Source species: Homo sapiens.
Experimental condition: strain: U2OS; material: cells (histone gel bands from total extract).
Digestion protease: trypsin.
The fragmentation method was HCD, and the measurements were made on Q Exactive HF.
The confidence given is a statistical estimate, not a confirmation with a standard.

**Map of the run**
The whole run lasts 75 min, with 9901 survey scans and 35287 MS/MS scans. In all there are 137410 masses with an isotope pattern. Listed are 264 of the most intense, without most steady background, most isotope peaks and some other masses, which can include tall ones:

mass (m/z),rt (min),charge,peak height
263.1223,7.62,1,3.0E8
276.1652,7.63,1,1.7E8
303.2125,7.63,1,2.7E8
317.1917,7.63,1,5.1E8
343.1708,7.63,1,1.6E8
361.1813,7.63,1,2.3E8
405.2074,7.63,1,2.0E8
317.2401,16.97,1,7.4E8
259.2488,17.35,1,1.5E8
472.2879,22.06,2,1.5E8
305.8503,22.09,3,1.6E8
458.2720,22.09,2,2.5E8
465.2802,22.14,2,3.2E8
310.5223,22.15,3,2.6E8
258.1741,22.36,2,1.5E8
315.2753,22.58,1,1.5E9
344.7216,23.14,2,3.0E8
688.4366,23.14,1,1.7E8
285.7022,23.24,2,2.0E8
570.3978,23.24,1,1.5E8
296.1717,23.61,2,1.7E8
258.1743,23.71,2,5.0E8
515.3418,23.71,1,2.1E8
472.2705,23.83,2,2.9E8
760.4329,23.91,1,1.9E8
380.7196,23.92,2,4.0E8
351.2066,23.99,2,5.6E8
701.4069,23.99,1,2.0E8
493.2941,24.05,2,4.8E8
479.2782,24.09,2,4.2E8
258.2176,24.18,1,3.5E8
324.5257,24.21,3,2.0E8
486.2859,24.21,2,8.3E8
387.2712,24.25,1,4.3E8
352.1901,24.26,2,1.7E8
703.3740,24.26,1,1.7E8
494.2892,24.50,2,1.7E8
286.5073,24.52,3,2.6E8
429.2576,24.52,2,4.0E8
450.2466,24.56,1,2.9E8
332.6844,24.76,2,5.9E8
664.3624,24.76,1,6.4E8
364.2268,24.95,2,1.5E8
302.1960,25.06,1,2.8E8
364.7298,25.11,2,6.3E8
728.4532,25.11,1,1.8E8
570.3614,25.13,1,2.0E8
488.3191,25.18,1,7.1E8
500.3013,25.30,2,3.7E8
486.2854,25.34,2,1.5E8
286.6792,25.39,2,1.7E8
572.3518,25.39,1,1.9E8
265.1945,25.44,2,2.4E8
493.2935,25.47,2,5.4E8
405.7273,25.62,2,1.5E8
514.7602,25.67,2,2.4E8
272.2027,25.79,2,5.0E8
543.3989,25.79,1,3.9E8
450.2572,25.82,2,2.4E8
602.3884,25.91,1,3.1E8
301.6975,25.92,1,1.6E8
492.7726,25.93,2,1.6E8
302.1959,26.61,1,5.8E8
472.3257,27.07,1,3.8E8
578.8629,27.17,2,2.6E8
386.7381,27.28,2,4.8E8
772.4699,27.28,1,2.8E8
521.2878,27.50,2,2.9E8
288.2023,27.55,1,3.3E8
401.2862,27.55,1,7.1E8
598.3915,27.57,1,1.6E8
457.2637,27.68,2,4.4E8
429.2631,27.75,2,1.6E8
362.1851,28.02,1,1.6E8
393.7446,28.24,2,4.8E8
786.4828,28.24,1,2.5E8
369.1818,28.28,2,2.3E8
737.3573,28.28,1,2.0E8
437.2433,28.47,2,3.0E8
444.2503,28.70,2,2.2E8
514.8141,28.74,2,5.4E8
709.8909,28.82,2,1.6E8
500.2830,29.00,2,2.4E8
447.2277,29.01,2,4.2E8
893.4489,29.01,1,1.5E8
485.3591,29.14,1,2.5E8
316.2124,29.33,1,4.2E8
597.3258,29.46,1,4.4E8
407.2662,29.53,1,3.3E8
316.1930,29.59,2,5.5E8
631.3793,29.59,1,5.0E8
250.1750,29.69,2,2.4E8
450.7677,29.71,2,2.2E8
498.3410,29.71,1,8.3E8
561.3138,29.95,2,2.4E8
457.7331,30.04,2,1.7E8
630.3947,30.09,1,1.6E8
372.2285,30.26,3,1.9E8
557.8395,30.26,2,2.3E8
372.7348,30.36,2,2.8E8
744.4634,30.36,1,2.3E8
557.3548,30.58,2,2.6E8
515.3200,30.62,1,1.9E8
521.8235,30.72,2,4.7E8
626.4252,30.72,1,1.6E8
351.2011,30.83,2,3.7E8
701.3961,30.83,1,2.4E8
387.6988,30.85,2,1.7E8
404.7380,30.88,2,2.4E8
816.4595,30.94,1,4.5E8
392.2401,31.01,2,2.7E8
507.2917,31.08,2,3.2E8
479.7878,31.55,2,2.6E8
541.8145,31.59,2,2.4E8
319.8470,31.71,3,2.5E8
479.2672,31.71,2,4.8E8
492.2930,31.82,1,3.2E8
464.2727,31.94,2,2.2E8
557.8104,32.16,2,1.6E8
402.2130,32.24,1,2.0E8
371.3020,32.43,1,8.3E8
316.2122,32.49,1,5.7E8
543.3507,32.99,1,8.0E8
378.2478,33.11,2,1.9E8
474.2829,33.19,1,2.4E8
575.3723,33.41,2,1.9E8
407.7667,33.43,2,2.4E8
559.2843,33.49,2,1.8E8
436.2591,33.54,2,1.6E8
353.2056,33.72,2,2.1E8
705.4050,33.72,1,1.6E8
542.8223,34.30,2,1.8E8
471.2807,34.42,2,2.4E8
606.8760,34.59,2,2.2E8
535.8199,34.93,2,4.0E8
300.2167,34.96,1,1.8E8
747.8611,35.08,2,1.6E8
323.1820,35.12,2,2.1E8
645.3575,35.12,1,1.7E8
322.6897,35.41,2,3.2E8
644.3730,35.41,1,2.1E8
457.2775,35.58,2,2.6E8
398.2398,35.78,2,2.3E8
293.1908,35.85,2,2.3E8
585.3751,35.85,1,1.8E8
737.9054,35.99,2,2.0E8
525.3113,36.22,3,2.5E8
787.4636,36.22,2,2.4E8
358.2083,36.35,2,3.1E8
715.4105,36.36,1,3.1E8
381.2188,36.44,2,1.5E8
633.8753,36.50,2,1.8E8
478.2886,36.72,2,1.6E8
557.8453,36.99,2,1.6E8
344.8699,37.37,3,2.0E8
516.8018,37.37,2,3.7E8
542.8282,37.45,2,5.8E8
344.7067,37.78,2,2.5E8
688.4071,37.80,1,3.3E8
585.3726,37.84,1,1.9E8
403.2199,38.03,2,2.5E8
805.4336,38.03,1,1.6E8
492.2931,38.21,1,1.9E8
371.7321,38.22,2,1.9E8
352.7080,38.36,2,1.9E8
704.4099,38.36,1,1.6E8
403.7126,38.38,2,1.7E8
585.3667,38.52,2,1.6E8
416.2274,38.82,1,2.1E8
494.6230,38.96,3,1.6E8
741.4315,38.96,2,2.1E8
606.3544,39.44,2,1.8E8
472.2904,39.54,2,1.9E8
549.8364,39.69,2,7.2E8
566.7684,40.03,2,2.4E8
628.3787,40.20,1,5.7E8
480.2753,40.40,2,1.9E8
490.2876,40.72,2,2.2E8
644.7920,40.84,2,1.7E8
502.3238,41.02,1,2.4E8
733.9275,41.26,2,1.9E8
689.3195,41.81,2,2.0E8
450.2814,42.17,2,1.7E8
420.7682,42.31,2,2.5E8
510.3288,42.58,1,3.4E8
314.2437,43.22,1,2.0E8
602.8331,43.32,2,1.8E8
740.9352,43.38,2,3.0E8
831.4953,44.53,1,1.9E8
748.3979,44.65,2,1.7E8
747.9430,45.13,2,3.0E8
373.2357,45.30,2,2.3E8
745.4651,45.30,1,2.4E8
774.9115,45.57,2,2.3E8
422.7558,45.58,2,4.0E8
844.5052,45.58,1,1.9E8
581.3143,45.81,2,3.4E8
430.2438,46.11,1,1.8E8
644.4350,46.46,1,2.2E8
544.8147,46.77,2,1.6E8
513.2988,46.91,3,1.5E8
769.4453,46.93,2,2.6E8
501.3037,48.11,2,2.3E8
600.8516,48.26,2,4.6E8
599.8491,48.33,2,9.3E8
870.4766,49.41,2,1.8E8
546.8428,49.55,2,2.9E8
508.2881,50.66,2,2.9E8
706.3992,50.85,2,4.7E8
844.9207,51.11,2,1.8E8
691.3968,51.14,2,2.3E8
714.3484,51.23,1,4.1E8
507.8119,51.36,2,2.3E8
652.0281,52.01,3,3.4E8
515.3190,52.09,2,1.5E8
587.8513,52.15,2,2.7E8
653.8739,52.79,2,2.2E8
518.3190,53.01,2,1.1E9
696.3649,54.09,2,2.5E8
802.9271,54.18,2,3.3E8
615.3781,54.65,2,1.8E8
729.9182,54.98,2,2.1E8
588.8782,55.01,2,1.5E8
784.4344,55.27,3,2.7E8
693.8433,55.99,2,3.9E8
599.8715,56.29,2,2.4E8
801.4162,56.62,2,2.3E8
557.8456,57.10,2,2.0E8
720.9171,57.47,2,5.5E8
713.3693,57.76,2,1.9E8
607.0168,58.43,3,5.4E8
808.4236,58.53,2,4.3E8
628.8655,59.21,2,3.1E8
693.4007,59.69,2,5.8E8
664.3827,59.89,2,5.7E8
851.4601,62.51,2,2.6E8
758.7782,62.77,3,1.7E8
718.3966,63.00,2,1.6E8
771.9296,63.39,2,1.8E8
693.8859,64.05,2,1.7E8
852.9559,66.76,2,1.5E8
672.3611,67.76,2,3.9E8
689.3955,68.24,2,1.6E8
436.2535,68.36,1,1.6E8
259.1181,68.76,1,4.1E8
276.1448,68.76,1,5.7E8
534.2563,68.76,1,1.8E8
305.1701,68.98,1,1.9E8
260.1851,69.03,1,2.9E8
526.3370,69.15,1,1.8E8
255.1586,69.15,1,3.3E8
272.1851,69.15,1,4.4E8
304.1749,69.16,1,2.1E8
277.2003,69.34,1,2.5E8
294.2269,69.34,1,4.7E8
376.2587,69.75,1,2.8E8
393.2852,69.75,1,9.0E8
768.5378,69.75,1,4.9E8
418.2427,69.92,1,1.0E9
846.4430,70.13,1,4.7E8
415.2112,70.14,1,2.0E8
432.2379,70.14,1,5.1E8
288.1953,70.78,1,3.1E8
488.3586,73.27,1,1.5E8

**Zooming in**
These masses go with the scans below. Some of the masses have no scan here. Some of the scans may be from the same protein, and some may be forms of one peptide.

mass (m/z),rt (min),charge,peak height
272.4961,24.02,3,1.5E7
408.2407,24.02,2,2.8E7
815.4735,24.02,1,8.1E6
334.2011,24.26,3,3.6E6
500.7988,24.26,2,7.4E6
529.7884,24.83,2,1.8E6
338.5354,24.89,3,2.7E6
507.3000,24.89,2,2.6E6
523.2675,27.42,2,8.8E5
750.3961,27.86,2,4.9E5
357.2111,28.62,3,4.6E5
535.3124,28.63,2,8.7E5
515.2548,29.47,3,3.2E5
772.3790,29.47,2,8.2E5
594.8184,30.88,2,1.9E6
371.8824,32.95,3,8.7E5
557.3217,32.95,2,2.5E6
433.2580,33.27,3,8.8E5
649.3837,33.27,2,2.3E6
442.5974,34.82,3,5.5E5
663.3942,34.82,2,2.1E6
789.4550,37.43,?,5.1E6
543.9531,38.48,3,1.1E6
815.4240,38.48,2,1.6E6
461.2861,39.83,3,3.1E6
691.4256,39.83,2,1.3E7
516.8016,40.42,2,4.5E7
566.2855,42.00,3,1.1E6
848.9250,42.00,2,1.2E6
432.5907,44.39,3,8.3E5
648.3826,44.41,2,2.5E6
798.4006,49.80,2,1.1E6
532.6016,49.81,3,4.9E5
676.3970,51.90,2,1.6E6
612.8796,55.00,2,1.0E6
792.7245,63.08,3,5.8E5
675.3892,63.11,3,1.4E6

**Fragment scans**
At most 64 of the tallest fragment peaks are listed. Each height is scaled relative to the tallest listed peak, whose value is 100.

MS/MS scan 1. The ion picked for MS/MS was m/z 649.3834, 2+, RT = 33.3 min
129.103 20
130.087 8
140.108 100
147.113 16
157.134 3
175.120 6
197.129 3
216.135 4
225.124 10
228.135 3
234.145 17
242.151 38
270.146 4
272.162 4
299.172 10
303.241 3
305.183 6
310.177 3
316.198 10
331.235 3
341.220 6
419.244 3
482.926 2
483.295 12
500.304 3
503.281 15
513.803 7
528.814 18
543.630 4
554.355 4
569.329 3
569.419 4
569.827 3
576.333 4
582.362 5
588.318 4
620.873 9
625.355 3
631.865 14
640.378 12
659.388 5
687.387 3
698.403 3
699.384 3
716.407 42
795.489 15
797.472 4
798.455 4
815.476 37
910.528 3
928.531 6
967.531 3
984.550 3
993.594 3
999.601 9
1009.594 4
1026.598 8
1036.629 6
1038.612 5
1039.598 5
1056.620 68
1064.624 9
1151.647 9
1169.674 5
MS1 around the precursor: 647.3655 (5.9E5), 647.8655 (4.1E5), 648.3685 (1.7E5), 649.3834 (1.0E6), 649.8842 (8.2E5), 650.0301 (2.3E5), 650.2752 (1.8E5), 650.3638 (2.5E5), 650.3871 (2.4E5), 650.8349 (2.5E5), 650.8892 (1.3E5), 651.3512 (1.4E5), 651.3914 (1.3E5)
Possible identities: {"GK(prop)GK(prop)VGRPTASK": "90%"}
Protein: Nuclear ubiquitous casein and cyclin-dependent kinase substrate 1 (NUCKS1, Q9H1E3)
Peak annotations:
y10+: 1056.62
y7+: 716.41
b2+: 242.15
y8+: 815.48
y1-H2O+: 129.10
y10++: 528.81
y2+: 234.15
y1+: 147.11
b7+: 795.49
y5+: 503.28
b4+: 483.30
precursor-H2O++: 640.38
b2-NH3+: 225.12
b3+: 299.17
b10+: 1064.62
y11++: 620.87
b11+: 1151.65
y9+: 999.60
y1-NH3+: 130.09
internal GK(prop)V: 341.22
y3+: 305.18
a10+: 1036.63
y6+: 659.39
b5+: 582.36
y10-NH3+: 1039.60
y10-H2O+: 1038.61
y2-H2O+: 216.14
internal PTA: 270.15
y8-NH3+: 798.46
b11++: 576.33
y8-H2O+: 797.47
y7-H2O+: 698.40
b9+: 993.59
y9++: 500.30
y7-NH3+: 699.38

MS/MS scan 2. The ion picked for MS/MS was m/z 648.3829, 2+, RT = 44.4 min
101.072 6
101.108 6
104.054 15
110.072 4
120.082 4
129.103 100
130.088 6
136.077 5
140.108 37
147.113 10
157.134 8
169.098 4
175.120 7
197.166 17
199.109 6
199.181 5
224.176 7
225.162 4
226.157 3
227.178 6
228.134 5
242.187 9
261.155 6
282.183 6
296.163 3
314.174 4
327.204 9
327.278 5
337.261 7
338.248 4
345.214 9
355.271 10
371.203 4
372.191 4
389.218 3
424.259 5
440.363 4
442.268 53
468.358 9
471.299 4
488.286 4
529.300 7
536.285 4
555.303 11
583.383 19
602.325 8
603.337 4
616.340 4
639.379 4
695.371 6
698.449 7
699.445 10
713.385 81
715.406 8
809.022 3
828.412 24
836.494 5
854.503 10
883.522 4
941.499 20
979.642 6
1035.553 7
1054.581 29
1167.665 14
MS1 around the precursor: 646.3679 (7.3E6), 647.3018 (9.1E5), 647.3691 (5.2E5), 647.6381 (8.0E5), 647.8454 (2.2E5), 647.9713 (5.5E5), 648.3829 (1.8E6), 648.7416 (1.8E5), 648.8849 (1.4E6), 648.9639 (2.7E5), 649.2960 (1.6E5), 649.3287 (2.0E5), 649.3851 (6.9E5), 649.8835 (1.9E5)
Possible identities: {"KLLLDPSSPPTK": "99%"}
Protein: Ragulator complex protein LAMTOR1 (LAMTOR1, Q6IAA8)
Peak annotations:
y1-H2O+: 129.10
y7+: 713.39
y4+: 442.27
y10+: 1054.58
y8+: 828.41
y9+: 941.50
b5+: 583.38
y11+: 1167.67
b8+: 854.50
b3+: 355.27
y1+: 147.11
b2+: 242.19
b4+: 468.36
y3-H2O+: 327.20
y3+: 345.21
y5+: 529.30
b3-H2O+: 337.26
b2-H2O+: 224.18
a1+: 101.11
y1-NH3+: 130.09
y7-H2O+: 695.37
internal LL: 227.18
internal PT: 199.11
y4-H2O+: 424.26
internal LL-CO: 199.18
b8-H2O+: 836.49
a3+: 327.28
a4+: 440.36
b3-NH3+: 338.25
b2-NH3+: 225.16
precursor-H2O++: 639.38
internal PPT: 296.16

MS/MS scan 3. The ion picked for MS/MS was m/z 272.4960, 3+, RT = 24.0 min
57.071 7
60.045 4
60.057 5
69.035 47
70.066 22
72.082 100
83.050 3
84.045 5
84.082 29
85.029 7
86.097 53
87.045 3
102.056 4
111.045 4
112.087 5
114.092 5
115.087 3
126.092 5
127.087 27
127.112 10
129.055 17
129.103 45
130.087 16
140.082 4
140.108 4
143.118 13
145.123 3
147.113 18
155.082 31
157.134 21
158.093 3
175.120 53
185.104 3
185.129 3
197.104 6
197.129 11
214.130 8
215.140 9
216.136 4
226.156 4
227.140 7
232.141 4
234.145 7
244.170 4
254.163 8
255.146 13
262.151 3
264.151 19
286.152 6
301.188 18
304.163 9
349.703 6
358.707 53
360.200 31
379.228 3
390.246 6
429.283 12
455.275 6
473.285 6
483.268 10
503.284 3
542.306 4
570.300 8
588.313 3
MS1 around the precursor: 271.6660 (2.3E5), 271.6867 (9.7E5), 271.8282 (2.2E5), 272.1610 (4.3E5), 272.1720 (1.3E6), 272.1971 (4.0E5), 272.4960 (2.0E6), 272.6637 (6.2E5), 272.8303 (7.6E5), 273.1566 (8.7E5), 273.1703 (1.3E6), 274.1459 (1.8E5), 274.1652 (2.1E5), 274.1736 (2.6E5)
Compared with scan 1, this peptide measures about 482.29 Da lighter. Recurring here: that scan's y1+, y2+ and y5+.
Possible identities: {"VGRPTASK": "95%"}
Protein: Nuclear ubiquitous casein and cyclin-dependent kinase substrate 1 (NUCKS1, Q9H1E3)
Peak annotations:
Imm-V: 72.08
y7++: 358.71
a2+: 129.10
Imm-K-NH3: 84.08
Imm-P: 70.07
y1+: 147.11
y1-NH3+: 130.09
y2+: 234.15
y7-H2O++: 349.70
Imm-R-NH3: 112.09
Imm-S: 60.05
y2-H2O+: 216.14
y5+: 503.28

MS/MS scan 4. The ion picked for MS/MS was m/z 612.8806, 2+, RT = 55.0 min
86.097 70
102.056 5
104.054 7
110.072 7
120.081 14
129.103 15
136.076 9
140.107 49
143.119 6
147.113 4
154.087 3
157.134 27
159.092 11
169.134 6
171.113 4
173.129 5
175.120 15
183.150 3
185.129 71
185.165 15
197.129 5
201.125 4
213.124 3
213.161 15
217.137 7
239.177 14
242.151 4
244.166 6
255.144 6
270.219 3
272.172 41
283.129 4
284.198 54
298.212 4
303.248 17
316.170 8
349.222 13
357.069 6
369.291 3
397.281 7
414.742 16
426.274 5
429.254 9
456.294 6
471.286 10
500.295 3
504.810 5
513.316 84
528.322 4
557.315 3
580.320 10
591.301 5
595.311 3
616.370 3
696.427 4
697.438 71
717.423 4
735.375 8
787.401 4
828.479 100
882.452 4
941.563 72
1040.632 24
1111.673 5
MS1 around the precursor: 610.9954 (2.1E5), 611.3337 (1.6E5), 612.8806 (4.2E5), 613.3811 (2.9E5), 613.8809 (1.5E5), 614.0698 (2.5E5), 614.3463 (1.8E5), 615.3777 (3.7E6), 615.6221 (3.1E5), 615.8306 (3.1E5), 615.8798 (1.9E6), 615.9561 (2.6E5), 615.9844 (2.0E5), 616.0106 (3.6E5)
Possible identities: {"LAVLMK(prop)GK(prop)PR": "90%"}
Protein: Aladin (AAAS, Q9NRG9)
Peak annotations:
y6+: 828.48
y4+: 513.32
y7+: 941.56
y5+: 697.44
b2+: 185.13
Imm-L/I: 86.10
b3+: 284.20
y2+: 272.17
a2+: 157.13
y8+: 1040.63
y6++: 414.74
internal VL-CO: 185.17
y1+: 175.12
internal VL: 213.16
y5++: 349.22
y7++: 471.29
internal LMK(prop): 429.25
internal MK(prop): 316.17
Imm-M: 104.05
b4+: 397.28
y3+: 456.29
y2-NH3+: 255.14
internal AV-CO: 143.12
y9+: 1111.67
internal K(prop)GK(prop): 426.27
internal AV: 171.11
b5+: 528.32
internal K(prop)G: 242.15
internal MK(prop)GK(prop): 557.32

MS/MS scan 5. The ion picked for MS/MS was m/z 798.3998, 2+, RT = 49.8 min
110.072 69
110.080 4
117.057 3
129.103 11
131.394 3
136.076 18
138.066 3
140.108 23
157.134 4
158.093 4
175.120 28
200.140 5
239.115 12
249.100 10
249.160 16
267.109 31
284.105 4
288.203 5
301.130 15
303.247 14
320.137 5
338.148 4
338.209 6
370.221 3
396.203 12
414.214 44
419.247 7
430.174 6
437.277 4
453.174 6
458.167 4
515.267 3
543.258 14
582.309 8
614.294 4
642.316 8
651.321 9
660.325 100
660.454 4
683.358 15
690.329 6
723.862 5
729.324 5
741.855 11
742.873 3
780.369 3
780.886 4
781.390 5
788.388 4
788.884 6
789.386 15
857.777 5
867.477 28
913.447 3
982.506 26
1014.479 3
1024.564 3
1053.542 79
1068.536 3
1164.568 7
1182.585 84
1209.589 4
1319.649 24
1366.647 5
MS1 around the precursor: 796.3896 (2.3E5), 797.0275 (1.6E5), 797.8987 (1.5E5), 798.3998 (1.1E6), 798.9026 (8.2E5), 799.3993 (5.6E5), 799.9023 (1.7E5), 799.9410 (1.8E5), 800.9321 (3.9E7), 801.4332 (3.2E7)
Possible identities: {"LYHEADK(prop)TYMLR": "90%"}
Protein: TIP41-like protein (TIPRL, O75663)
Peak annotations:
y10++: 660.33
y9+: 1182.59
y8+: 1053.54
Imm-H: 110.07
b3+: 414.21
internal HE: 267.11
y6+: 867.48
y1+: 175.12
y7+: 982.51
y10+: 1319.65
Imm-Y: 136.08
a2+: 249.16
y5+: 683.36
precursor-H2O++: 789.39
internal YH: 301.13
b4+: 543.26
b3-H2O+: 396.20
internal HE-CO: 239.12
y11++: 741.86
internal HE-H2O: 249.10
y10-H2O++: 651.32
y4+: 582.31
y9-H2O+: 1164.57
y3+: 419.25
internal HEAD: 453.17
internal YHE: 430.17
y2+: 288.20
internal HEA-H2O: 320.14
b6+: 729.32
y1-NH3+: 158.09
internal HEA: 338.15
b5+: 614.29
b7+: 913.45
a4+: 515.27

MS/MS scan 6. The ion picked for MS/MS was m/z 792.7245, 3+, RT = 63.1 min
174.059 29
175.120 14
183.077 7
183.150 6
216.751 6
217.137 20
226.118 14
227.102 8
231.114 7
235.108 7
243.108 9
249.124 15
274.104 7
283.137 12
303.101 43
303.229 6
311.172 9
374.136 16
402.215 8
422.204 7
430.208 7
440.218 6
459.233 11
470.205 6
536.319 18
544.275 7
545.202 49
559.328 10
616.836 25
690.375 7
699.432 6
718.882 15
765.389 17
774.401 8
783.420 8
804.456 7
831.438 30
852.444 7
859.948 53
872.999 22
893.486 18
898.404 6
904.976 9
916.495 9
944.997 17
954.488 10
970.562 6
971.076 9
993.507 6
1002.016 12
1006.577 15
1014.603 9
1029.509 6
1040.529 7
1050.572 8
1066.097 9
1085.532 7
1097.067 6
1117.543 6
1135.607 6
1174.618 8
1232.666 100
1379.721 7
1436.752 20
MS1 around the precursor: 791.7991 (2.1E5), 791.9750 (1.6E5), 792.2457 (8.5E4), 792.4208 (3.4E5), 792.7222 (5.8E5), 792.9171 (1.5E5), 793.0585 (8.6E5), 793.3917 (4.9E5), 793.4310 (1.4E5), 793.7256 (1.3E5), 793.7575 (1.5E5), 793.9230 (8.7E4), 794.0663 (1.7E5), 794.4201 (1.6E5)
Possible identities: {"(ac)-MEANGLGPQGFPELKNDTFLR": "99%"}
Protein: Uroporphyrinogen decarboxylase (UROD, P06132)
Peak annotations:
y10+: 1232.67
y15++: 859.95
b5+: 545.20
b2+: 303.10
y14++: 831.44
b1+: 174.06
y10++: 616.84
y12+: 1436.75
y7+: 893.49
y4+: 536.32
y6+: 765.39
y17++: 945.00
b3+: 374.14
y8+: 1006.58
y12++: 718.88
internal TF: 249.12
y1+: 175.12
internal PQ: 226.12
y18++: 1002.02
y16++: 916.50
internal ANG: 243.11
internal PE: 227.10
y13-NH3++: 774.40
y11++: 690.38
y11+: 1379.72
internal PQGF: 430.21
internal TF-H2O: 231.11
y9+: 1135.61
y18-NH3++: 993.51

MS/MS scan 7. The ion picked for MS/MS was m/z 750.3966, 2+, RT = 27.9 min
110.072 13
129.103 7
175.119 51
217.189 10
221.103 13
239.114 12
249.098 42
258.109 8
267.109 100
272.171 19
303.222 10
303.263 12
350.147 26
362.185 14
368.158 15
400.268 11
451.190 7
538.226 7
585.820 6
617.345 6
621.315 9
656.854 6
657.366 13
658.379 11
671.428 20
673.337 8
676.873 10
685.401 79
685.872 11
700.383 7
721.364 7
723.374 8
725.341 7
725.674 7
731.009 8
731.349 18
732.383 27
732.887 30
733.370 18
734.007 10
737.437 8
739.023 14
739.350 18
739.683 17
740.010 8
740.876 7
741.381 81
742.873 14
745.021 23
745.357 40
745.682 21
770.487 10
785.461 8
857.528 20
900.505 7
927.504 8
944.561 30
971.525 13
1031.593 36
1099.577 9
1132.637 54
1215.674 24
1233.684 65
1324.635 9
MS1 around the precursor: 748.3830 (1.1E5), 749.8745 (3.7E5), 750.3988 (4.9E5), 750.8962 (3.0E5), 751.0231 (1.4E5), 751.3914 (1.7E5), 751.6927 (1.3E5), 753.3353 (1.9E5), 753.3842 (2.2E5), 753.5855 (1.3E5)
Possible identities: {"EHTTSSSVSK(prop)KPR": "85%"}
Protein: Spliceosome-associated protein CWC15 homolog (CWC15, Q9P013)
Peak annotations:
b2+: 267.11
precursor-H2O++: 741.38
y11+: 1233.68
y10+: 1132.64
y1+: 175.12
b2-H2O+: 249.10
y9+: 1031.59
y8+: 944.56
b3-H2O+: 350.15
y11-H2O+: 1215.67
y5+: 671.43
y7+: 857.53
y2+: 272.17
b3+: 368.16
Imm-H: 110.07
a2+: 239.11
y3+: 400.27
y12++: 685.87
y12-H2O++: 676.87
y6+: 770.49
b5-H2O+: 538.23
b4-H2O+: 451.19
y11++: 617.35

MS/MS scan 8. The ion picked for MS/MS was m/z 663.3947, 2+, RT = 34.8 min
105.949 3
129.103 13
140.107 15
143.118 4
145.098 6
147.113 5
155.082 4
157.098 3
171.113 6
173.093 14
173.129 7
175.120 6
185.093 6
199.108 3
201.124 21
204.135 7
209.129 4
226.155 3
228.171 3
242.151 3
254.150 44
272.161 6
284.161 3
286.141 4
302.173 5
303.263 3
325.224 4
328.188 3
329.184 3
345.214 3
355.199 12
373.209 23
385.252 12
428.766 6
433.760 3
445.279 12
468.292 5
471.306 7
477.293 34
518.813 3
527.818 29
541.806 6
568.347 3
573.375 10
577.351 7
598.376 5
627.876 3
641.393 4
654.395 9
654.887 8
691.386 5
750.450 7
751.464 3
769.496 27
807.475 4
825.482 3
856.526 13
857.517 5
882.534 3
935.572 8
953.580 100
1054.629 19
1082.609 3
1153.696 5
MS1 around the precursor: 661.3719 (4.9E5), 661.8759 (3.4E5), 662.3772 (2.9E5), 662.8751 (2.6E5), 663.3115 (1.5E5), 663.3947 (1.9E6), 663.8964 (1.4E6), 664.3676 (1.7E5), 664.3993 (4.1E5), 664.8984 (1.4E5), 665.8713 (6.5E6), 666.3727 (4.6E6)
Possible identities: {"ATVTPSPVKGK(prop)GK": "85%"}
Protein: Nuclear ubiquitous casein and cyclin-dependent kinase substrate 1 (NUCKS1, Q9H1E3)
Peak annotations:
y9+: 953.58
b3-H2O+: 254.15
y9++: 477.29
y10++: 527.82
y7+: 769.50
b4+: 373.21
internal TV: 201.12
y10+: 1054.63
b2+: 173.09
y1-H2O+: 129.10
y8+: 856.53
b4-H2O+: 355.20
y7++: 385.25
y4+: 445.28
y5+: 573.38
precursor-H2O++: 654.40
precursor-NH3++: 654.89
y9-H2O+: 935.57
internal TV-CO: 173.13
y11++: 577.35
y2+: 204.14
a2+: 145.10
internal TP-CO: 171.11
internal PS: 185.09
b3+: 272.16
y8++: 428.77
y9-H2O++: 468.29
internal TVT: 302.17
y11+: 1153.70
y1+: 147.11
internal TPS: 286.14
b2-H2O+: 155.08
internal PVK: 325.22
y12++: 627.88
internal PS-CO: 157.10
y11-H2O++: 568.35
a4+: 345.21
y10-H2O++: 518.81
internal TP: 199.11
internal SPV: 284.16
internal GK(prop): 242.15
internal VK: 228.17

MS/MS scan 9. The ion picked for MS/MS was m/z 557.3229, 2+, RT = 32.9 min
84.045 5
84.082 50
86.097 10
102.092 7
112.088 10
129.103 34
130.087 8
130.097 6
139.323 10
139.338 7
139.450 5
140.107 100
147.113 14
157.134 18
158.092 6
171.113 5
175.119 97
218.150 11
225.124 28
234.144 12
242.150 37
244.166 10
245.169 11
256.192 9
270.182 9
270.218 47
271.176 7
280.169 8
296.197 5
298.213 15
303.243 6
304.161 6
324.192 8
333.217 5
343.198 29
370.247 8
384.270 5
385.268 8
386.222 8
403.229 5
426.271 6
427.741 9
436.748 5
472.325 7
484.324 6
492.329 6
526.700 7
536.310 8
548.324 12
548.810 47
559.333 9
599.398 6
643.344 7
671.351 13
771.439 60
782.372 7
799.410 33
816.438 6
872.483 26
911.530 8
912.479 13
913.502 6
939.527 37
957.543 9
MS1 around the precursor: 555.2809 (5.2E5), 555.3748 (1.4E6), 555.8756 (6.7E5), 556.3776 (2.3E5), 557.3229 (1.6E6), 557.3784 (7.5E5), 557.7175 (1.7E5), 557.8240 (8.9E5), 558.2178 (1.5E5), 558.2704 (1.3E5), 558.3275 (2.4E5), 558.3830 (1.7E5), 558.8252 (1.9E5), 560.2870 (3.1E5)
Possible identities: {"K(prop)LQERVER": "90%"}
Protein: Protein kinase C and casein kinase substrate in neurons protein 3 (PACSIN3, Q9UKS6)
Peak annotations:
y1+: 175.12
precursor-NH3++: 548.81
a2+: 270.22
b7+: 939.53
y6-NH3+: 799.41
a1+: 157.13
b2+: 298.21
y5-NH3+: 671.35
y7-NH3+: 912.48
precursor-H2O++: 548.32
Imm-L/I: 86.10
Imm-R-NH3: 112.09
y4+: 559.33
a7+: 911.53
y4++: 280.17
y1-NH3+: 158.09
b3+: 426.27
y6+: 816.44
y2+: 304.16
Imm-E-H2O: 84.05
y3+: 403.23

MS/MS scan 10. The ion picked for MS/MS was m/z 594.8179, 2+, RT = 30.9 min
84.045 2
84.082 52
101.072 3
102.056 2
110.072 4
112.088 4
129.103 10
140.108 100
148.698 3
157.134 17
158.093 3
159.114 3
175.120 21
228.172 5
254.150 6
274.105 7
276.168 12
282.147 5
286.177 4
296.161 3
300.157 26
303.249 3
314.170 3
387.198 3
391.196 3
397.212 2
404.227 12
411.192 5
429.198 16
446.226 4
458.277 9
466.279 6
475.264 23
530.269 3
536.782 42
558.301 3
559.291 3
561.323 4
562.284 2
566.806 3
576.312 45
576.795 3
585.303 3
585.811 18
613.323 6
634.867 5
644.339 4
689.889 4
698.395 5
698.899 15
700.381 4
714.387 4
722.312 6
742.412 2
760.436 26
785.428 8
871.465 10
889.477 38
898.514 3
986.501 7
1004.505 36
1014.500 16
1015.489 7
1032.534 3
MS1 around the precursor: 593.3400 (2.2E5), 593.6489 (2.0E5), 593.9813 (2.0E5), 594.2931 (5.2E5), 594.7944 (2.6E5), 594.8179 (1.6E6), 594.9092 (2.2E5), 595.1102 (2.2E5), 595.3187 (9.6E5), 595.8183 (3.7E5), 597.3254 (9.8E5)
Possible identities: {"K(prop)DEK(prop)TAQTR": "85%"}
Protein: Protein kinase C and casein kinase substrate in neurons protein 3 (PACSIN3, Q9UKS6)
Peak annotations:
y5+: 576.31
y7+: 889.48
y8+: 1004.51
b2+: 300.16
y6+: 760.44
y4+: 475.26
y1+: 175.12
precursor-H2O++: 585.81
a1+: 157.13
b3+: 429.20
y2+: 276.17
y3+: 404.23
y7-H2O+: 871.47
y8-H2O+: 986.50
b4+: 613.32
b2-H2O+: 282.15
b3-H2O+: 411.19
internal K(prop)T: 286.18
Imm-R-NH3: 112.09
y5-H2O+: 558.30
internal EK(prop)-H2O: 296.16
y3-NH3+: 387.20
y1-NH3+: 158.09
internal EK(prop): 314.17
y5-NH3+: 559.29
Imm-Q: 101.07
Imm-E: 102.06
Imm-E-H2O: 84.05

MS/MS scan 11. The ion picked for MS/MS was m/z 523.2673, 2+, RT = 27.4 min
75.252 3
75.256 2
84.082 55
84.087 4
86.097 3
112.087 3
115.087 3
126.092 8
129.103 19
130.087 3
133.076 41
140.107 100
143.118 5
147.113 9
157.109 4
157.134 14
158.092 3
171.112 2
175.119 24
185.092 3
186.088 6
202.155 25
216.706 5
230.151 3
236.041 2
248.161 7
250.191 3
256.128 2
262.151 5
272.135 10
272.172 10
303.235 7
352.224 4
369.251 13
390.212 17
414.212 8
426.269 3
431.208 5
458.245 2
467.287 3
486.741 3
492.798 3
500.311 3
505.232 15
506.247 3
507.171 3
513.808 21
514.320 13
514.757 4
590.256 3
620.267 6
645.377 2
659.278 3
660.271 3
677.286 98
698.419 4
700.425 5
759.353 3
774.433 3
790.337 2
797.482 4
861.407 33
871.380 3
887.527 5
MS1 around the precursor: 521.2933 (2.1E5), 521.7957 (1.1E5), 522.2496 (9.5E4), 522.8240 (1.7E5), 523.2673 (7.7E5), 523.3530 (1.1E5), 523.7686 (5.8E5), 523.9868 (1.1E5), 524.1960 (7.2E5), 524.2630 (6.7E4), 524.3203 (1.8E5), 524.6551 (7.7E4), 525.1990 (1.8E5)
Possible identities: {"K(prop)K(prop)GDDQSR": "90%"}
Protein: T-complex protein 1 subunit gamma (CCT3, P49368)
Peak annotations:
y6+: 677.29
y7+: 861.41
y1+: 175.12
y3+: 390.21
y4+: 505.23
a1+: 157.13
b2+: 369.25
y5+: 620.27
y7++: 431.21
y2+: 262.15
b2-NH3+: 352.22
y1-H2O+: 157.11
precursor-NH3++: 514.76
y1-NH3+: 158.09
Imm-R-NH3: 112.09
b3+: 426.27
y6-H2O+: 659.28

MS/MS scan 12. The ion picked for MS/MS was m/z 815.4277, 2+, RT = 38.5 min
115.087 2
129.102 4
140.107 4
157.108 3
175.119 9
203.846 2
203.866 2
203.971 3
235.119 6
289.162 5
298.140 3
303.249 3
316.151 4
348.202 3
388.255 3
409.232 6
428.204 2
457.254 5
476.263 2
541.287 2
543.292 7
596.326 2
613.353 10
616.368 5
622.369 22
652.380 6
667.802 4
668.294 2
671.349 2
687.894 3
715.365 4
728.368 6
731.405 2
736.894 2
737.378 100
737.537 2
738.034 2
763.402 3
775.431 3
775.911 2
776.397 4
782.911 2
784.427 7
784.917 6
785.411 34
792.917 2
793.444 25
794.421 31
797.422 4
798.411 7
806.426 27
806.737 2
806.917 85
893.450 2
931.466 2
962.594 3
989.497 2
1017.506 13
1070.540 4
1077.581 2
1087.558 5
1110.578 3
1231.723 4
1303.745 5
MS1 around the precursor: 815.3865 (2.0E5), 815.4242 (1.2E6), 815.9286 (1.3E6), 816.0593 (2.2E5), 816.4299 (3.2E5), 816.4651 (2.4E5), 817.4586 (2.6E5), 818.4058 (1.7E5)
Possible identities: {"(ac)-TTAARPTFEPARGGR": "90%"}
Protein: Spliceosome-associated protein CWC15 homolog (CWC15, Q9P013)
Peak annotations:
precursor-NH3++: 806.92
precursor-H2O++: 806.43
b9+: 1017.51
y6+: 613.35
y1+: 175.12
b5+: 543.29
b14++: 728.37
y10+: 1087.56
y3+: 289.16
y10-NH3+: 1070.54
b3+: 316.15
b3-H2O+: 298.14
y1-H2O+: 157.11
b12++: 671.35
y6-NH3+: 596.33

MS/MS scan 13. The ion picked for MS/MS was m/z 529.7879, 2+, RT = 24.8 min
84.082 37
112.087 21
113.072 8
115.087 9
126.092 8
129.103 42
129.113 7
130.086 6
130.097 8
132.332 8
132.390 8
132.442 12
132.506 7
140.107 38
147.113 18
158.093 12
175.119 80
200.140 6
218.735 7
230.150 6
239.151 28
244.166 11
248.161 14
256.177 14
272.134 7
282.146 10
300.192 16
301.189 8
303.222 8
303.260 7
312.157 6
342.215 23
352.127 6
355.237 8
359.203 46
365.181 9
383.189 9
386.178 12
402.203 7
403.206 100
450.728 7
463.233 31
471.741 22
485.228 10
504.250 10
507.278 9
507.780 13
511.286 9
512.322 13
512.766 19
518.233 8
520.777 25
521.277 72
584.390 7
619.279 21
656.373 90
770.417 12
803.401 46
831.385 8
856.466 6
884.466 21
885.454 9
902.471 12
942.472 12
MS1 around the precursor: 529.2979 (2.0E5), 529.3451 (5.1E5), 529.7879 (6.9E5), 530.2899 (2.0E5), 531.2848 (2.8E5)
Possible identities: {"VRK(prop)TDNNR": "90%"}
Protein: T-complex protein 1 subunit gamma (CCT3, P49368)
Peak annotations:
y3+: 403.21
b5+: 656.37
y1+: 175.12
precursor-NH3++: 521.28
y6+: 803.40
b2-NH3+: 239.15
y7-NH3++: 471.74
b7+: 884.47
Imm-R-NH3: 112.09
y5+: 619.28
b2+: 256.18
y1-NH3+: 158.09
b6+: 770.42
y7-NH3+: 942.47
y3-NH3+: 386.18
y4+: 518.23
y6++: 402.20
y2-NH3+: 272.13
Imm-R: 129.11
a7+: 856.47

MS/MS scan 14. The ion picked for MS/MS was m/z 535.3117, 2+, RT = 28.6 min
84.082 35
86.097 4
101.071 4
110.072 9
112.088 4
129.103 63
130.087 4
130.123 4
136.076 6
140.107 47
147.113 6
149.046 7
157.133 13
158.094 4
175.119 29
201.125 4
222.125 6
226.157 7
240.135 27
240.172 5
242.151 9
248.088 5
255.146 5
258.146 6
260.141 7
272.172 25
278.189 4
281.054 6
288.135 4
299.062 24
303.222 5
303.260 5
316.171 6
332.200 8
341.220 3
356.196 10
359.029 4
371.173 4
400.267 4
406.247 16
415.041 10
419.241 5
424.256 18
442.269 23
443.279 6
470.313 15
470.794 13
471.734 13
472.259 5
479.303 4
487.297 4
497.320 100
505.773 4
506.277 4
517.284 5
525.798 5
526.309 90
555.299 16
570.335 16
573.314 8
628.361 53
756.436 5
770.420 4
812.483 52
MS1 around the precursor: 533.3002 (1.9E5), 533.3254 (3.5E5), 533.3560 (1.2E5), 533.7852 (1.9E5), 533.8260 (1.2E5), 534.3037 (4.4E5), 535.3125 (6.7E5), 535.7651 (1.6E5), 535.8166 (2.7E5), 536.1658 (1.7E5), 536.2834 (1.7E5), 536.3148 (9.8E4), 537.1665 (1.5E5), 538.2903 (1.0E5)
Possible identities: {"EKK(prop)MPKPR": "90%"}
Protein: Nuclear ubiquitous casein and cyclin-dependent kinase substrate 1 (NUCKS1, Q9H1E3)
Peak annotations:
y4+: 497.32
precursor-H2O++: 526.31
y5+: 628.36
y6+: 812.48
Imm-K-NH3: 84.08
y1+: 175.12
b2-H2O+: 240.14
y2+: 272.17
b3+: 442.27
b3-H2O+: 424.26
b4-H2O+: 555.30
y7++: 470.79
internal PK: 226.16
b2+: 258.15
internal K(prop)M: 316.17
y2-NH3+: 255.15
y1-NH3+: 158.09
y3+: 400.27
Imm-R-NH3: 112.09

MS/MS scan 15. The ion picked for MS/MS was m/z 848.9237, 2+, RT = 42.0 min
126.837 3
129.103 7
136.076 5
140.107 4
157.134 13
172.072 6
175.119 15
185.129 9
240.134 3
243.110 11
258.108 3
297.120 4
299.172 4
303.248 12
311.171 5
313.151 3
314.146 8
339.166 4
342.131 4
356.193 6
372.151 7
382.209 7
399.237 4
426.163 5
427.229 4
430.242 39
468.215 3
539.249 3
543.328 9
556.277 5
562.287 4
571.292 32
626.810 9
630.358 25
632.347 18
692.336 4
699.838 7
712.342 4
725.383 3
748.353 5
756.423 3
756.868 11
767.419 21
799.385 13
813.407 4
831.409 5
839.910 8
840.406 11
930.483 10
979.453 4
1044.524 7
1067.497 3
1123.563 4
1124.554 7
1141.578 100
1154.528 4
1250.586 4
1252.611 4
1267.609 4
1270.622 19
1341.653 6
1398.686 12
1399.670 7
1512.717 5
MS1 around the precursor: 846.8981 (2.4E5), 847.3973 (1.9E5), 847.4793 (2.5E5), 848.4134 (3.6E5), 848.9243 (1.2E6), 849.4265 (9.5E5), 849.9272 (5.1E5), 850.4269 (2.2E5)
Possible identities: {"ALNGAEPNYHSLPSAR": "99%"}
Protein: Ragulator complex protein LAMTOR1 (LAMTOR1, Q6IAA8)
Peak annotations:
y10+: 1141.58
y4+: 430.24
y10++: 571.29
y6+: 630.36
y7+: 767.42
y11+: 1270.62
y1+: 175.12
a2+: 157.13
y13+: 1398.69
internal NGA: 243.11
y14++: 756.87
precursor-NH3++: 840.41
y8+: 930.48
y11-H2O++: 626.81
b2+: 185.13
y5+: 543.33
y13++: 699.84
y9+: 1044.52
y10-NH3+: 1124.55
internal NGAE: 372.15
internal NG: 172.07
b4+: 356.19
y12+: 1341.65
y14+: 1512.72
y14-NH3++: 748.35
b6+: 556.28
Imm-Y: 136.08
b11+: 1154.53
b12+: 1267.61
y11-H2O+: 1252.61
internal PNYHSL: 712.34
y10-H2O+: 1123.56
y10-H2O++: 562.29
b3+: 299.17
b12-NH3+: 1250.59
a5+: 399.24
y15++: 813.41
b5+: 427.23
b4-NH3+: 339.17
internal GAE: 258.11
b6-NH3+: 539.25
b10+: 1067.50

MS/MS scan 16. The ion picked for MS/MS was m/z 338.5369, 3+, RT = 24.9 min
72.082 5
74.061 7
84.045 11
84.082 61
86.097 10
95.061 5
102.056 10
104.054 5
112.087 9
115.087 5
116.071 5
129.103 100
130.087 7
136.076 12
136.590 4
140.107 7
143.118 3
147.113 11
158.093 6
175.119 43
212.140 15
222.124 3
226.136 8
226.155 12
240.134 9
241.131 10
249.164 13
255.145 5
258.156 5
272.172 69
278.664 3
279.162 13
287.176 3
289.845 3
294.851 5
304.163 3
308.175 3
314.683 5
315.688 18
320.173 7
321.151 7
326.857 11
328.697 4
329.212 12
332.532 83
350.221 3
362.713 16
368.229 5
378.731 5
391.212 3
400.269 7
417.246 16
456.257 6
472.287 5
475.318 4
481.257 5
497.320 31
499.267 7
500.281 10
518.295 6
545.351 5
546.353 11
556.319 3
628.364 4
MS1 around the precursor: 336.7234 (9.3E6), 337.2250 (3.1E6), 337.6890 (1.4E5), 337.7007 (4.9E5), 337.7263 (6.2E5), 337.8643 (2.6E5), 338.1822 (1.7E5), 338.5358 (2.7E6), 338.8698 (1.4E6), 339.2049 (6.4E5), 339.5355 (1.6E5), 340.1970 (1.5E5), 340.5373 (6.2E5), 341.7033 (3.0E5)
Against scan 14, the neutral mass is about 56.02 Da lighter. Recurring here: that scan's y1+, y2+, y3+, y4+ and y5+.
Possible identities: {"EKKMPKPR": "99%"}
Protein: Nuclear ubiquitous casein and cyclin-dependent kinase substrate 1 (NUCKS1, Q9H1E3)
Peak annotations:
precursor-H2O+++: 332.53
y2+: 272.17
Imm-K-NH3: 84.08
y1+: 175.12
y4+: 497.32
b6-H2O++: 362.71
y4++: 249.16
internal PK: 226.16
Imm-E-H2O: 84.05
a1+: 102.06
Imm-R-NH3: 112.09
b2-H2O+: 240.13
b4-H2O+: 499.27
y3+: 400.27
y1-NH3+: 158.09
Imm-M: 104.05
y2-NH3+: 255.15
y5++: 314.68
y6++: 378.73
b3-H2O+: 368.23
y5+: 628.36
y2++: 136.59

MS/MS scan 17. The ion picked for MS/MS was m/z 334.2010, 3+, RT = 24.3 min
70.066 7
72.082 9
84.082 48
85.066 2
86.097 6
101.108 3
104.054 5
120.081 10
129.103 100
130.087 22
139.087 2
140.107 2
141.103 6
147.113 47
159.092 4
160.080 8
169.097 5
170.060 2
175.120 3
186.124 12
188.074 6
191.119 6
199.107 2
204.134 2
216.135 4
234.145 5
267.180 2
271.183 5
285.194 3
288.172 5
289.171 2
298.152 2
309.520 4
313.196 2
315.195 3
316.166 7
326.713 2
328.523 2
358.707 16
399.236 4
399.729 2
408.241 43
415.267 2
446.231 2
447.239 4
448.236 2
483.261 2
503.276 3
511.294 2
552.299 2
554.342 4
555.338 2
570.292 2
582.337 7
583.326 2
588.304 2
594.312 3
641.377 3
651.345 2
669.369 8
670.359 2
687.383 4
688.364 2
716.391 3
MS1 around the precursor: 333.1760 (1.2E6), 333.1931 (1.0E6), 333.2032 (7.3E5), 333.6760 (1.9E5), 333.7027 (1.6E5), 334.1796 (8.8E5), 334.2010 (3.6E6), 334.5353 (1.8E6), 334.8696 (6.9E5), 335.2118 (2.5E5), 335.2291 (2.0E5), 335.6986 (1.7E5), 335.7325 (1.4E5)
Compared with scan 3, the neutral mass is about 185.12 Da heavier. Recurring here: scan 3's y1+, y2+ and y7++.
Possible identities: {"GKVGRPTASK": "99%"}
Protein: Nuclear ubiquitous casein and cyclin-dependent kinase substrate 1 (NUCKS1, Q9H1E3)
Peak annotations:
y1-H2O+: 129.10
Imm-K-NH3: 84.08
y1+: 147.11
y8++: 408.24
y1-NH3+: 130.09
y7++: 358.71
b2+: 186.12
Imm-V: 72.08
Imm-P: 70.07
y2+: 234.15
b2-NH3+: 169.10
y8-H2O++: 399.24
y2-H2O+: 216.14
y6-H2O+: 641.38
y9+++: 315.20
Imm-K: 101.11
b3+: 285.19
precursor-NH3+++: 328.52
y8-NH3++: 399.73
b3-H2O+: 267.18

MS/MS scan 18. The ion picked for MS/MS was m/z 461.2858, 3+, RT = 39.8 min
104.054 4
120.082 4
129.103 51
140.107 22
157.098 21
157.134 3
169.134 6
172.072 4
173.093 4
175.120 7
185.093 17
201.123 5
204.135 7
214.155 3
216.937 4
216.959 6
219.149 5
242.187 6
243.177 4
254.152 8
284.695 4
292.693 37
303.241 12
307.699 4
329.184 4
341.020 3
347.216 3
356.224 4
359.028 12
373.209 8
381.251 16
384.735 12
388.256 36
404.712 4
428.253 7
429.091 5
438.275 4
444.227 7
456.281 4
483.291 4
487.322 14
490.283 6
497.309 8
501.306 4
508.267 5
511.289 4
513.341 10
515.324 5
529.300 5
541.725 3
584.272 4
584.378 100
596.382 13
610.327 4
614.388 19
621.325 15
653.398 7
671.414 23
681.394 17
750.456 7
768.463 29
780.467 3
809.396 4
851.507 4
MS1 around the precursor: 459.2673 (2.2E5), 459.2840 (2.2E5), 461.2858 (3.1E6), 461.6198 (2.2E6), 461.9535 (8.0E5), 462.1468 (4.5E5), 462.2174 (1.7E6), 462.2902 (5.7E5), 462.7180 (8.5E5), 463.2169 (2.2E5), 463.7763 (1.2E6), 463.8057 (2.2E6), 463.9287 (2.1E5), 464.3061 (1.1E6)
Possible identities: {"LKATVTPSPVK(prop)GK": "90%"}
Protein: Nuclear ubiquitous casein and cyclin-dependent kinase substrate 1 (NUCKS1, Q9H1E3)
Peak annotations:
y5+: 584.38
y1-H2O+: 129.10
y5++: 292.69
y3+: 388.26
y7+: 768.46
y6+: 671.41
internal PS-CO: 157.10
b6+: 614.39
internal PS: 185.09
internal PVK(prop): 381.25
y4+: 487.32
b6-H2O+: 596.38
y7++: 384.74
b5+: 513.34
internal ATVT: 373.21
y2+: 204.14
y7-H2O+: 750.46
y6-H2O+: 653.40
b2+: 242.19
internal TV: 201.12
b6++: 307.70
internal AT: 173.09
b7++: 356.22
y8-H2O+: 851.51
internal PVK(prop)G: 438.28
b7-H2O++: 347.22
b8-H2O+: 780.47

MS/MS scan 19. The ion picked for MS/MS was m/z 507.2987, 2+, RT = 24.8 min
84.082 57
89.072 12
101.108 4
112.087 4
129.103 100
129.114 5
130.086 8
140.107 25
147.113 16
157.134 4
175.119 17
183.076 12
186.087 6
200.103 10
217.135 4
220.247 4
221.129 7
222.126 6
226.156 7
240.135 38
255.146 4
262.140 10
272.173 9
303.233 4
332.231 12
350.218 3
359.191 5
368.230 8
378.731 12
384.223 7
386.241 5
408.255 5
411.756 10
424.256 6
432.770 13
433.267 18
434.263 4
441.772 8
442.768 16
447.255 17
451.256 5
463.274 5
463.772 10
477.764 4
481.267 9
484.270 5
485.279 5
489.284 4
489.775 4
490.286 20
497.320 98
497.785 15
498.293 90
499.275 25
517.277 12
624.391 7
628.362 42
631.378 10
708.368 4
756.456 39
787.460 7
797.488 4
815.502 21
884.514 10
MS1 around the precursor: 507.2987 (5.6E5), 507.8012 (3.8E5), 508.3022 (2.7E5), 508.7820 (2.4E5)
Same neutral mass as scan 16, in a different charge state and at about the same time. Shared peaks include scan 16's y1+, y2+, y4+, y5+ and y6++.
Possible identities: {"EKKMPKPR": "98%"}
Protein: Nuclear ubiquitous casein and cyclin-dependent kinase substrate 1 (NUCKS1, Q9H1E3)
Peak annotations:
y4+: 497.32
precursor-H2O++: 498.29
Imm-K-NH3: 84.08
y5+: 628.36
y6+: 756.46
b2-H2O+: 240.14
b4-H2O+: 499.28
y1+: 175.12
b4+: 517.28
y6++: 378.73
y2+: 272.17
b3-H2O+: 368.23
internal PK: 226.16
Imm-R: 129.11
b3+: 386.24
Imm-K: 101.11
a4+: 489.28
y2-NH3+: 255.15
Imm-R-NH3: 112.09
y7-NH3++: 434.26

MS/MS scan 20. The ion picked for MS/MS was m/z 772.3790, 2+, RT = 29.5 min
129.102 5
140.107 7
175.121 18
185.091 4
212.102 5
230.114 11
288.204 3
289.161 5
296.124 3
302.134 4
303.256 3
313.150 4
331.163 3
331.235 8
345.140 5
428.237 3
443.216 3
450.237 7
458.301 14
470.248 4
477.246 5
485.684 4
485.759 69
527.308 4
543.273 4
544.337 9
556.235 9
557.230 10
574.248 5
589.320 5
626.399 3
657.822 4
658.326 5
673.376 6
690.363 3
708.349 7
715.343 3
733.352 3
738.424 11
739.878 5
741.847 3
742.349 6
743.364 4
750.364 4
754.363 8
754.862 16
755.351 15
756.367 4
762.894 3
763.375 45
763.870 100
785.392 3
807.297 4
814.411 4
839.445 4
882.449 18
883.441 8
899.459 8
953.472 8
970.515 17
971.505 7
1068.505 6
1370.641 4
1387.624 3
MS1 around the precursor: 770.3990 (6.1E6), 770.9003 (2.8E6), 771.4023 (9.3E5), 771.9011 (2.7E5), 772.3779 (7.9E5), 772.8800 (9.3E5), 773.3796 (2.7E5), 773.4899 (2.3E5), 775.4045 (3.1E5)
Possible identities: {"QTTQDAPEEVRNR": "99%"}
Protein: Spliceosome-associated protein CWC15 homolog (CWC15, Q9P013)
Peak annotations:
precursor-NH3++: 763.87
y8++: 485.76
precursor-H2O++: 763.38
y1+: 175.12
y7-NH3+: 882.45
y8+: 970.52
b2+: 230.11
b5-NH3+: 557.23
y4+: 544.34
b5-H2O+: 556.24
y8-NH3+: 953.47
y7+: 899.46
y7++: 450.24
y12++: 708.35
y5+: 673.38
y9-NH3+: 1068.51
b7+: 742.35
y8-NH3++: 477.25
b2-H2O+: 212.10
internal TQD: 345.14
y2+: 289.16
b5+: 574.25
y11++ isotope: 658.33
y4-NH3+: 527.31
y9++: 543.27
y11++: 657.82
b3-H2O+: 313.15
b3+: 331.16
y3-NH3+: 428.24
y6-NH3+: 785.39

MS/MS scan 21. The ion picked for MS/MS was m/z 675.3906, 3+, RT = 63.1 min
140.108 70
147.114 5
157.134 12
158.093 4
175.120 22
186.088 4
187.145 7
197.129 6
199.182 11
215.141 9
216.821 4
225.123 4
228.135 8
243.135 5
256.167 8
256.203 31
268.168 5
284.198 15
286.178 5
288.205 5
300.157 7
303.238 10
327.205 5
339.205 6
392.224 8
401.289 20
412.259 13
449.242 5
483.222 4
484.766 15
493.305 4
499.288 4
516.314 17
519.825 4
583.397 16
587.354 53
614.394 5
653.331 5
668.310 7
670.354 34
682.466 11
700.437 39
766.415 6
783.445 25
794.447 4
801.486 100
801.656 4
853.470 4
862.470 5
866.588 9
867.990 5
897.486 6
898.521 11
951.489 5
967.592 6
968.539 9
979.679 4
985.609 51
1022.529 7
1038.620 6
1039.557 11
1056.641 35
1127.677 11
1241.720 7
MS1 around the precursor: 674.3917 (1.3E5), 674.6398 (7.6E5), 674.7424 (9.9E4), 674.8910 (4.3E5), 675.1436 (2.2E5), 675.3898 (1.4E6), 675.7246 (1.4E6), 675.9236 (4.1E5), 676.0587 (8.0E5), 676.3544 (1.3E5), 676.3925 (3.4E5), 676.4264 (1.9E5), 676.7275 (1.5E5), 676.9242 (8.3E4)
Possible identities: {"K(prop)VQSGNINAAK(prop)TIADIIR": "70%", "(prop)-KVQSGNINAAK(prop)TIADIIR": "20%"}
The peaks do not settle the modification site.
Protein: T-complex protein 1 subunit gamma (CCT3, P49368)
Peak annotations (first sequence):
y7+: 801.49
y5+: 587.35
y8+: 985.61
y6+: 700.44
y9+: 1056.64
b6+: 670.35
a2+: 256.20
b7+: 783.45
y1+: 175.12
y3+: 401.29
y4+: 516.31
b2+: 284.20
b9++: 484.77
b3+: 412.26
a1+: 157.13
b10+: 1039.56
y10+: 1127.68
internal TI: 215.14
internal AK(prop): 256.17
b7++: 392.22
internal VQ: 228.14
y11+: 1241.72
b10-NH3+: 1022.53
internal TI-CO: 187.15
internal IAD: 300.16
y8-H2O+: 967.59
b7-NH3+: 766.42
y9-H2O+: 1038.62
b8+: 897.49
internal TI-H2O: 197.13
internal K(prop)T: 286.18
y16-NH3++: 862.47
internal K(prop)T-H2O: 268.17
b6-NH3+: 653.33
b9-NH3+: 951.49
y2+: 288.21
b8++: 449.24
internal AAK(prop): 327.21
b4+: 499.29
y8++: 493.31
internal NA: 186.09
y9-H2O++: 519.83
y1-NH3+: 158.09

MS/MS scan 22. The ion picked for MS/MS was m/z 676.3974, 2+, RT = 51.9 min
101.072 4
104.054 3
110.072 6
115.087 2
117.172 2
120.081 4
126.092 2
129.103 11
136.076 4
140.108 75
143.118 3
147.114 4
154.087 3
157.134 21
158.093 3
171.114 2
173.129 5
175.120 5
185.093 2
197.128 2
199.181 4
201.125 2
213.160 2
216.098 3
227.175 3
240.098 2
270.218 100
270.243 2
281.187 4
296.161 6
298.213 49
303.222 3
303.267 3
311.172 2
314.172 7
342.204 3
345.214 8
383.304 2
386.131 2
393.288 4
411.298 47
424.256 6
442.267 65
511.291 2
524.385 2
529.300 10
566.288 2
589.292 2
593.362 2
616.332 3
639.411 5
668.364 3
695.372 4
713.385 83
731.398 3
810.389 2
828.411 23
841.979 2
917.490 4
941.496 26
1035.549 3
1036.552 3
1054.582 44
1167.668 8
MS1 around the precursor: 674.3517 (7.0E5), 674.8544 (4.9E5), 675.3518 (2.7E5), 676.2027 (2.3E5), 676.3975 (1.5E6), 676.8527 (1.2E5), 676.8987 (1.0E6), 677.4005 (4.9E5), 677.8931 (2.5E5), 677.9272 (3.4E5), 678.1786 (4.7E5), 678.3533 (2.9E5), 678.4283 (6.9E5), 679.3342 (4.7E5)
Relative to scan 2, this peptide measures about 56.03 Da heavier. The peaks in common include scan 2's y3+, y4+, y5+, y7+, y8+, y9+, y10+ and y11+. Moved by the same mass: scan 2's b2+ to 298.21, b3+ to 411.30, b4+ to 524.39, b5+ to 639.41.
Possible identities: {"K(prop)LLLDPSSPPTK": "90%"}
Protein: Ragulator complex protein LAMTOR1 (LAMTOR1, Q6IAA8)
Peak annotations:
a2+: 270.22
y7+: 713.39
y4+: 442.27
b2+: 298.21
b3+: 411.30
y10+: 1054.58
y9+: 941.50
y8+: 828.41
a1+: 157.13
y1-H2O+: 129.10
y5+: 529.30
y3+: 345.21
y11+: 1167.67
internal PPT: 296.16
y4-H2O+: 424.26
b5+: 639.41
y7-H2O+: 695.37
b2-NH3+: 281.19
y1+: 147.11
internal LL-CO: 199.18
b3-H2O+: 393.29
internal LL: 227.18
y6+: 616.33
internal LLD: 342.20
a3+: 383.30
y5-H2O+: 511.29
internal PS: 185.09
b4+: 524.39

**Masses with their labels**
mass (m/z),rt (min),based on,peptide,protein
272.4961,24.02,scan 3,VGRPTASK,NUCKS1
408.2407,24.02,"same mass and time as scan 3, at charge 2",VGRPTASK,NUCKS1
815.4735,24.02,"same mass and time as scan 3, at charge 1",VGRPTASK,NUCKS1
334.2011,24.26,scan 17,GKVGRPTASK,NUCKS1
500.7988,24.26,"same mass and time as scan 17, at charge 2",GKVGRPTASK,NUCKS1
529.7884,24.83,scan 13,VRK(prop)TDNNR,CCT3
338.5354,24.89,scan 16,EKKMPKPR,NUCKS1
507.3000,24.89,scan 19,EKKMPKPR,NUCKS1
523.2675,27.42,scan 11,K(prop)K(prop)GDDQSR,CCT3
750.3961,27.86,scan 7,EHTTSSSVSK(prop)KPR,CWC15
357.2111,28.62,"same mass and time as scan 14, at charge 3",EKK(prop)MPKPR,NUCKS1
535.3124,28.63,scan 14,EKK(prop)MPKPR,NUCKS1
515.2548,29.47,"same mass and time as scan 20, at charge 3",QTTQDAPEEVRNR,CWC15
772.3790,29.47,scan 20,QTTQDAPEEVRNR,CWC15
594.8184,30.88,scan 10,K(prop)DEK(prop)TAQTR,PACSIN3
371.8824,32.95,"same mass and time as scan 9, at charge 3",K(prop)LQERVER,PACSIN3
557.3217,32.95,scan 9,K(prop)LQERVER,PACSIN3
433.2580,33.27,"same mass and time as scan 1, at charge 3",GK(prop)GK(prop)VGRPTASK,NUCKS1
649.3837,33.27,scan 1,GK(prop)GK(prop)VGRPTASK,NUCKS1
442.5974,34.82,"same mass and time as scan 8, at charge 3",ATVTPSPVKGK(prop)GK,NUCKS1
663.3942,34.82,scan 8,ATVTPSPVKGK(prop)GK,NUCKS1
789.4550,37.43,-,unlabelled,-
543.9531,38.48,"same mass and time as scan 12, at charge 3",(ac)-TTAARPTFEPARGGR,CWC15
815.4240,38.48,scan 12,(ac)-TTAARPTFEPARGGR,CWC15
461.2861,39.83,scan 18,LKATVTPSPVK(prop)GK,NUCKS1
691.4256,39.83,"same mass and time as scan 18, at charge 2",LKATVTPSPVK(prop)GK,NUCKS1
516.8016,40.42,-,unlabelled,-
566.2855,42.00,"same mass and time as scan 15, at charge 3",ALNGAEPNYHSLPSAR,LAMTOR1
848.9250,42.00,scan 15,ALNGAEPNYHSLPSAR,LAMTOR1
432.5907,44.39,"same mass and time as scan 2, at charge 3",KLLLDPSSPPTK,LAMTOR1
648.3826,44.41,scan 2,KLLLDPSSPPTK,LAMTOR1
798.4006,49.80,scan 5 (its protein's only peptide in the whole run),LYHEADK(prop)TYMLR,TIPRL (rests on one peptide)
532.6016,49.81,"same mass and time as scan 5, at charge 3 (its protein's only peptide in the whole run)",LYHEADK(prop)TYMLR,TIPRL (rests on one peptide)
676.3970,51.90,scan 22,K(prop)LLLDPSSPPTK,LAMTOR1
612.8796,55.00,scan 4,LAVLMK(prop)GK(prop)PR,AAAS
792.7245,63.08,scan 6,(ac)-MEANGLGPQGFPELKNDTFLR,UROD
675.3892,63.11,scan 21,K(prop)VQSGNINAAK(prop)TIADIIR (site uncertain),CCT3

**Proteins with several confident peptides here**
- Scans 1, 3, 8, 14, 16, 17, 18 and 19: 6 peptides of Nuclear ubiquitous casein and cyclin-dependent kinase substrate 1 (NUCKS1, Q9H1E3). These scans cover residues 166-196 of its 243 residues.
- Scans 2, 15 and 22: 2 peptides of Ragulator complex protein LAMTOR1 (LAMTOR1, Q6IAA8). These scans cover residues 20-47 of its 161 residues.
- Scans 7, 12 and 20: 3 peptides of Spliceosome-associated protein CWC15 homolog (CWC15, Q9P013). These scans cover residues 2-16, 45-57 and 82-94 of its 229 residues.
- Scans 9 and 10: 2 peptides of Protein kinase C and casein kinase substrate in neurons protein 3 (PACSIN3, Q9UKS6). These scans cover residues 162-170 and 187-194 of its 424 residues.
- Scans 11, 13 and 21: 3 peptides of T-complex protein 1 subunit gamma (CCT3, P49368). These scans cover residues 21-38, 315-322 and 528-535 of its 545 residues.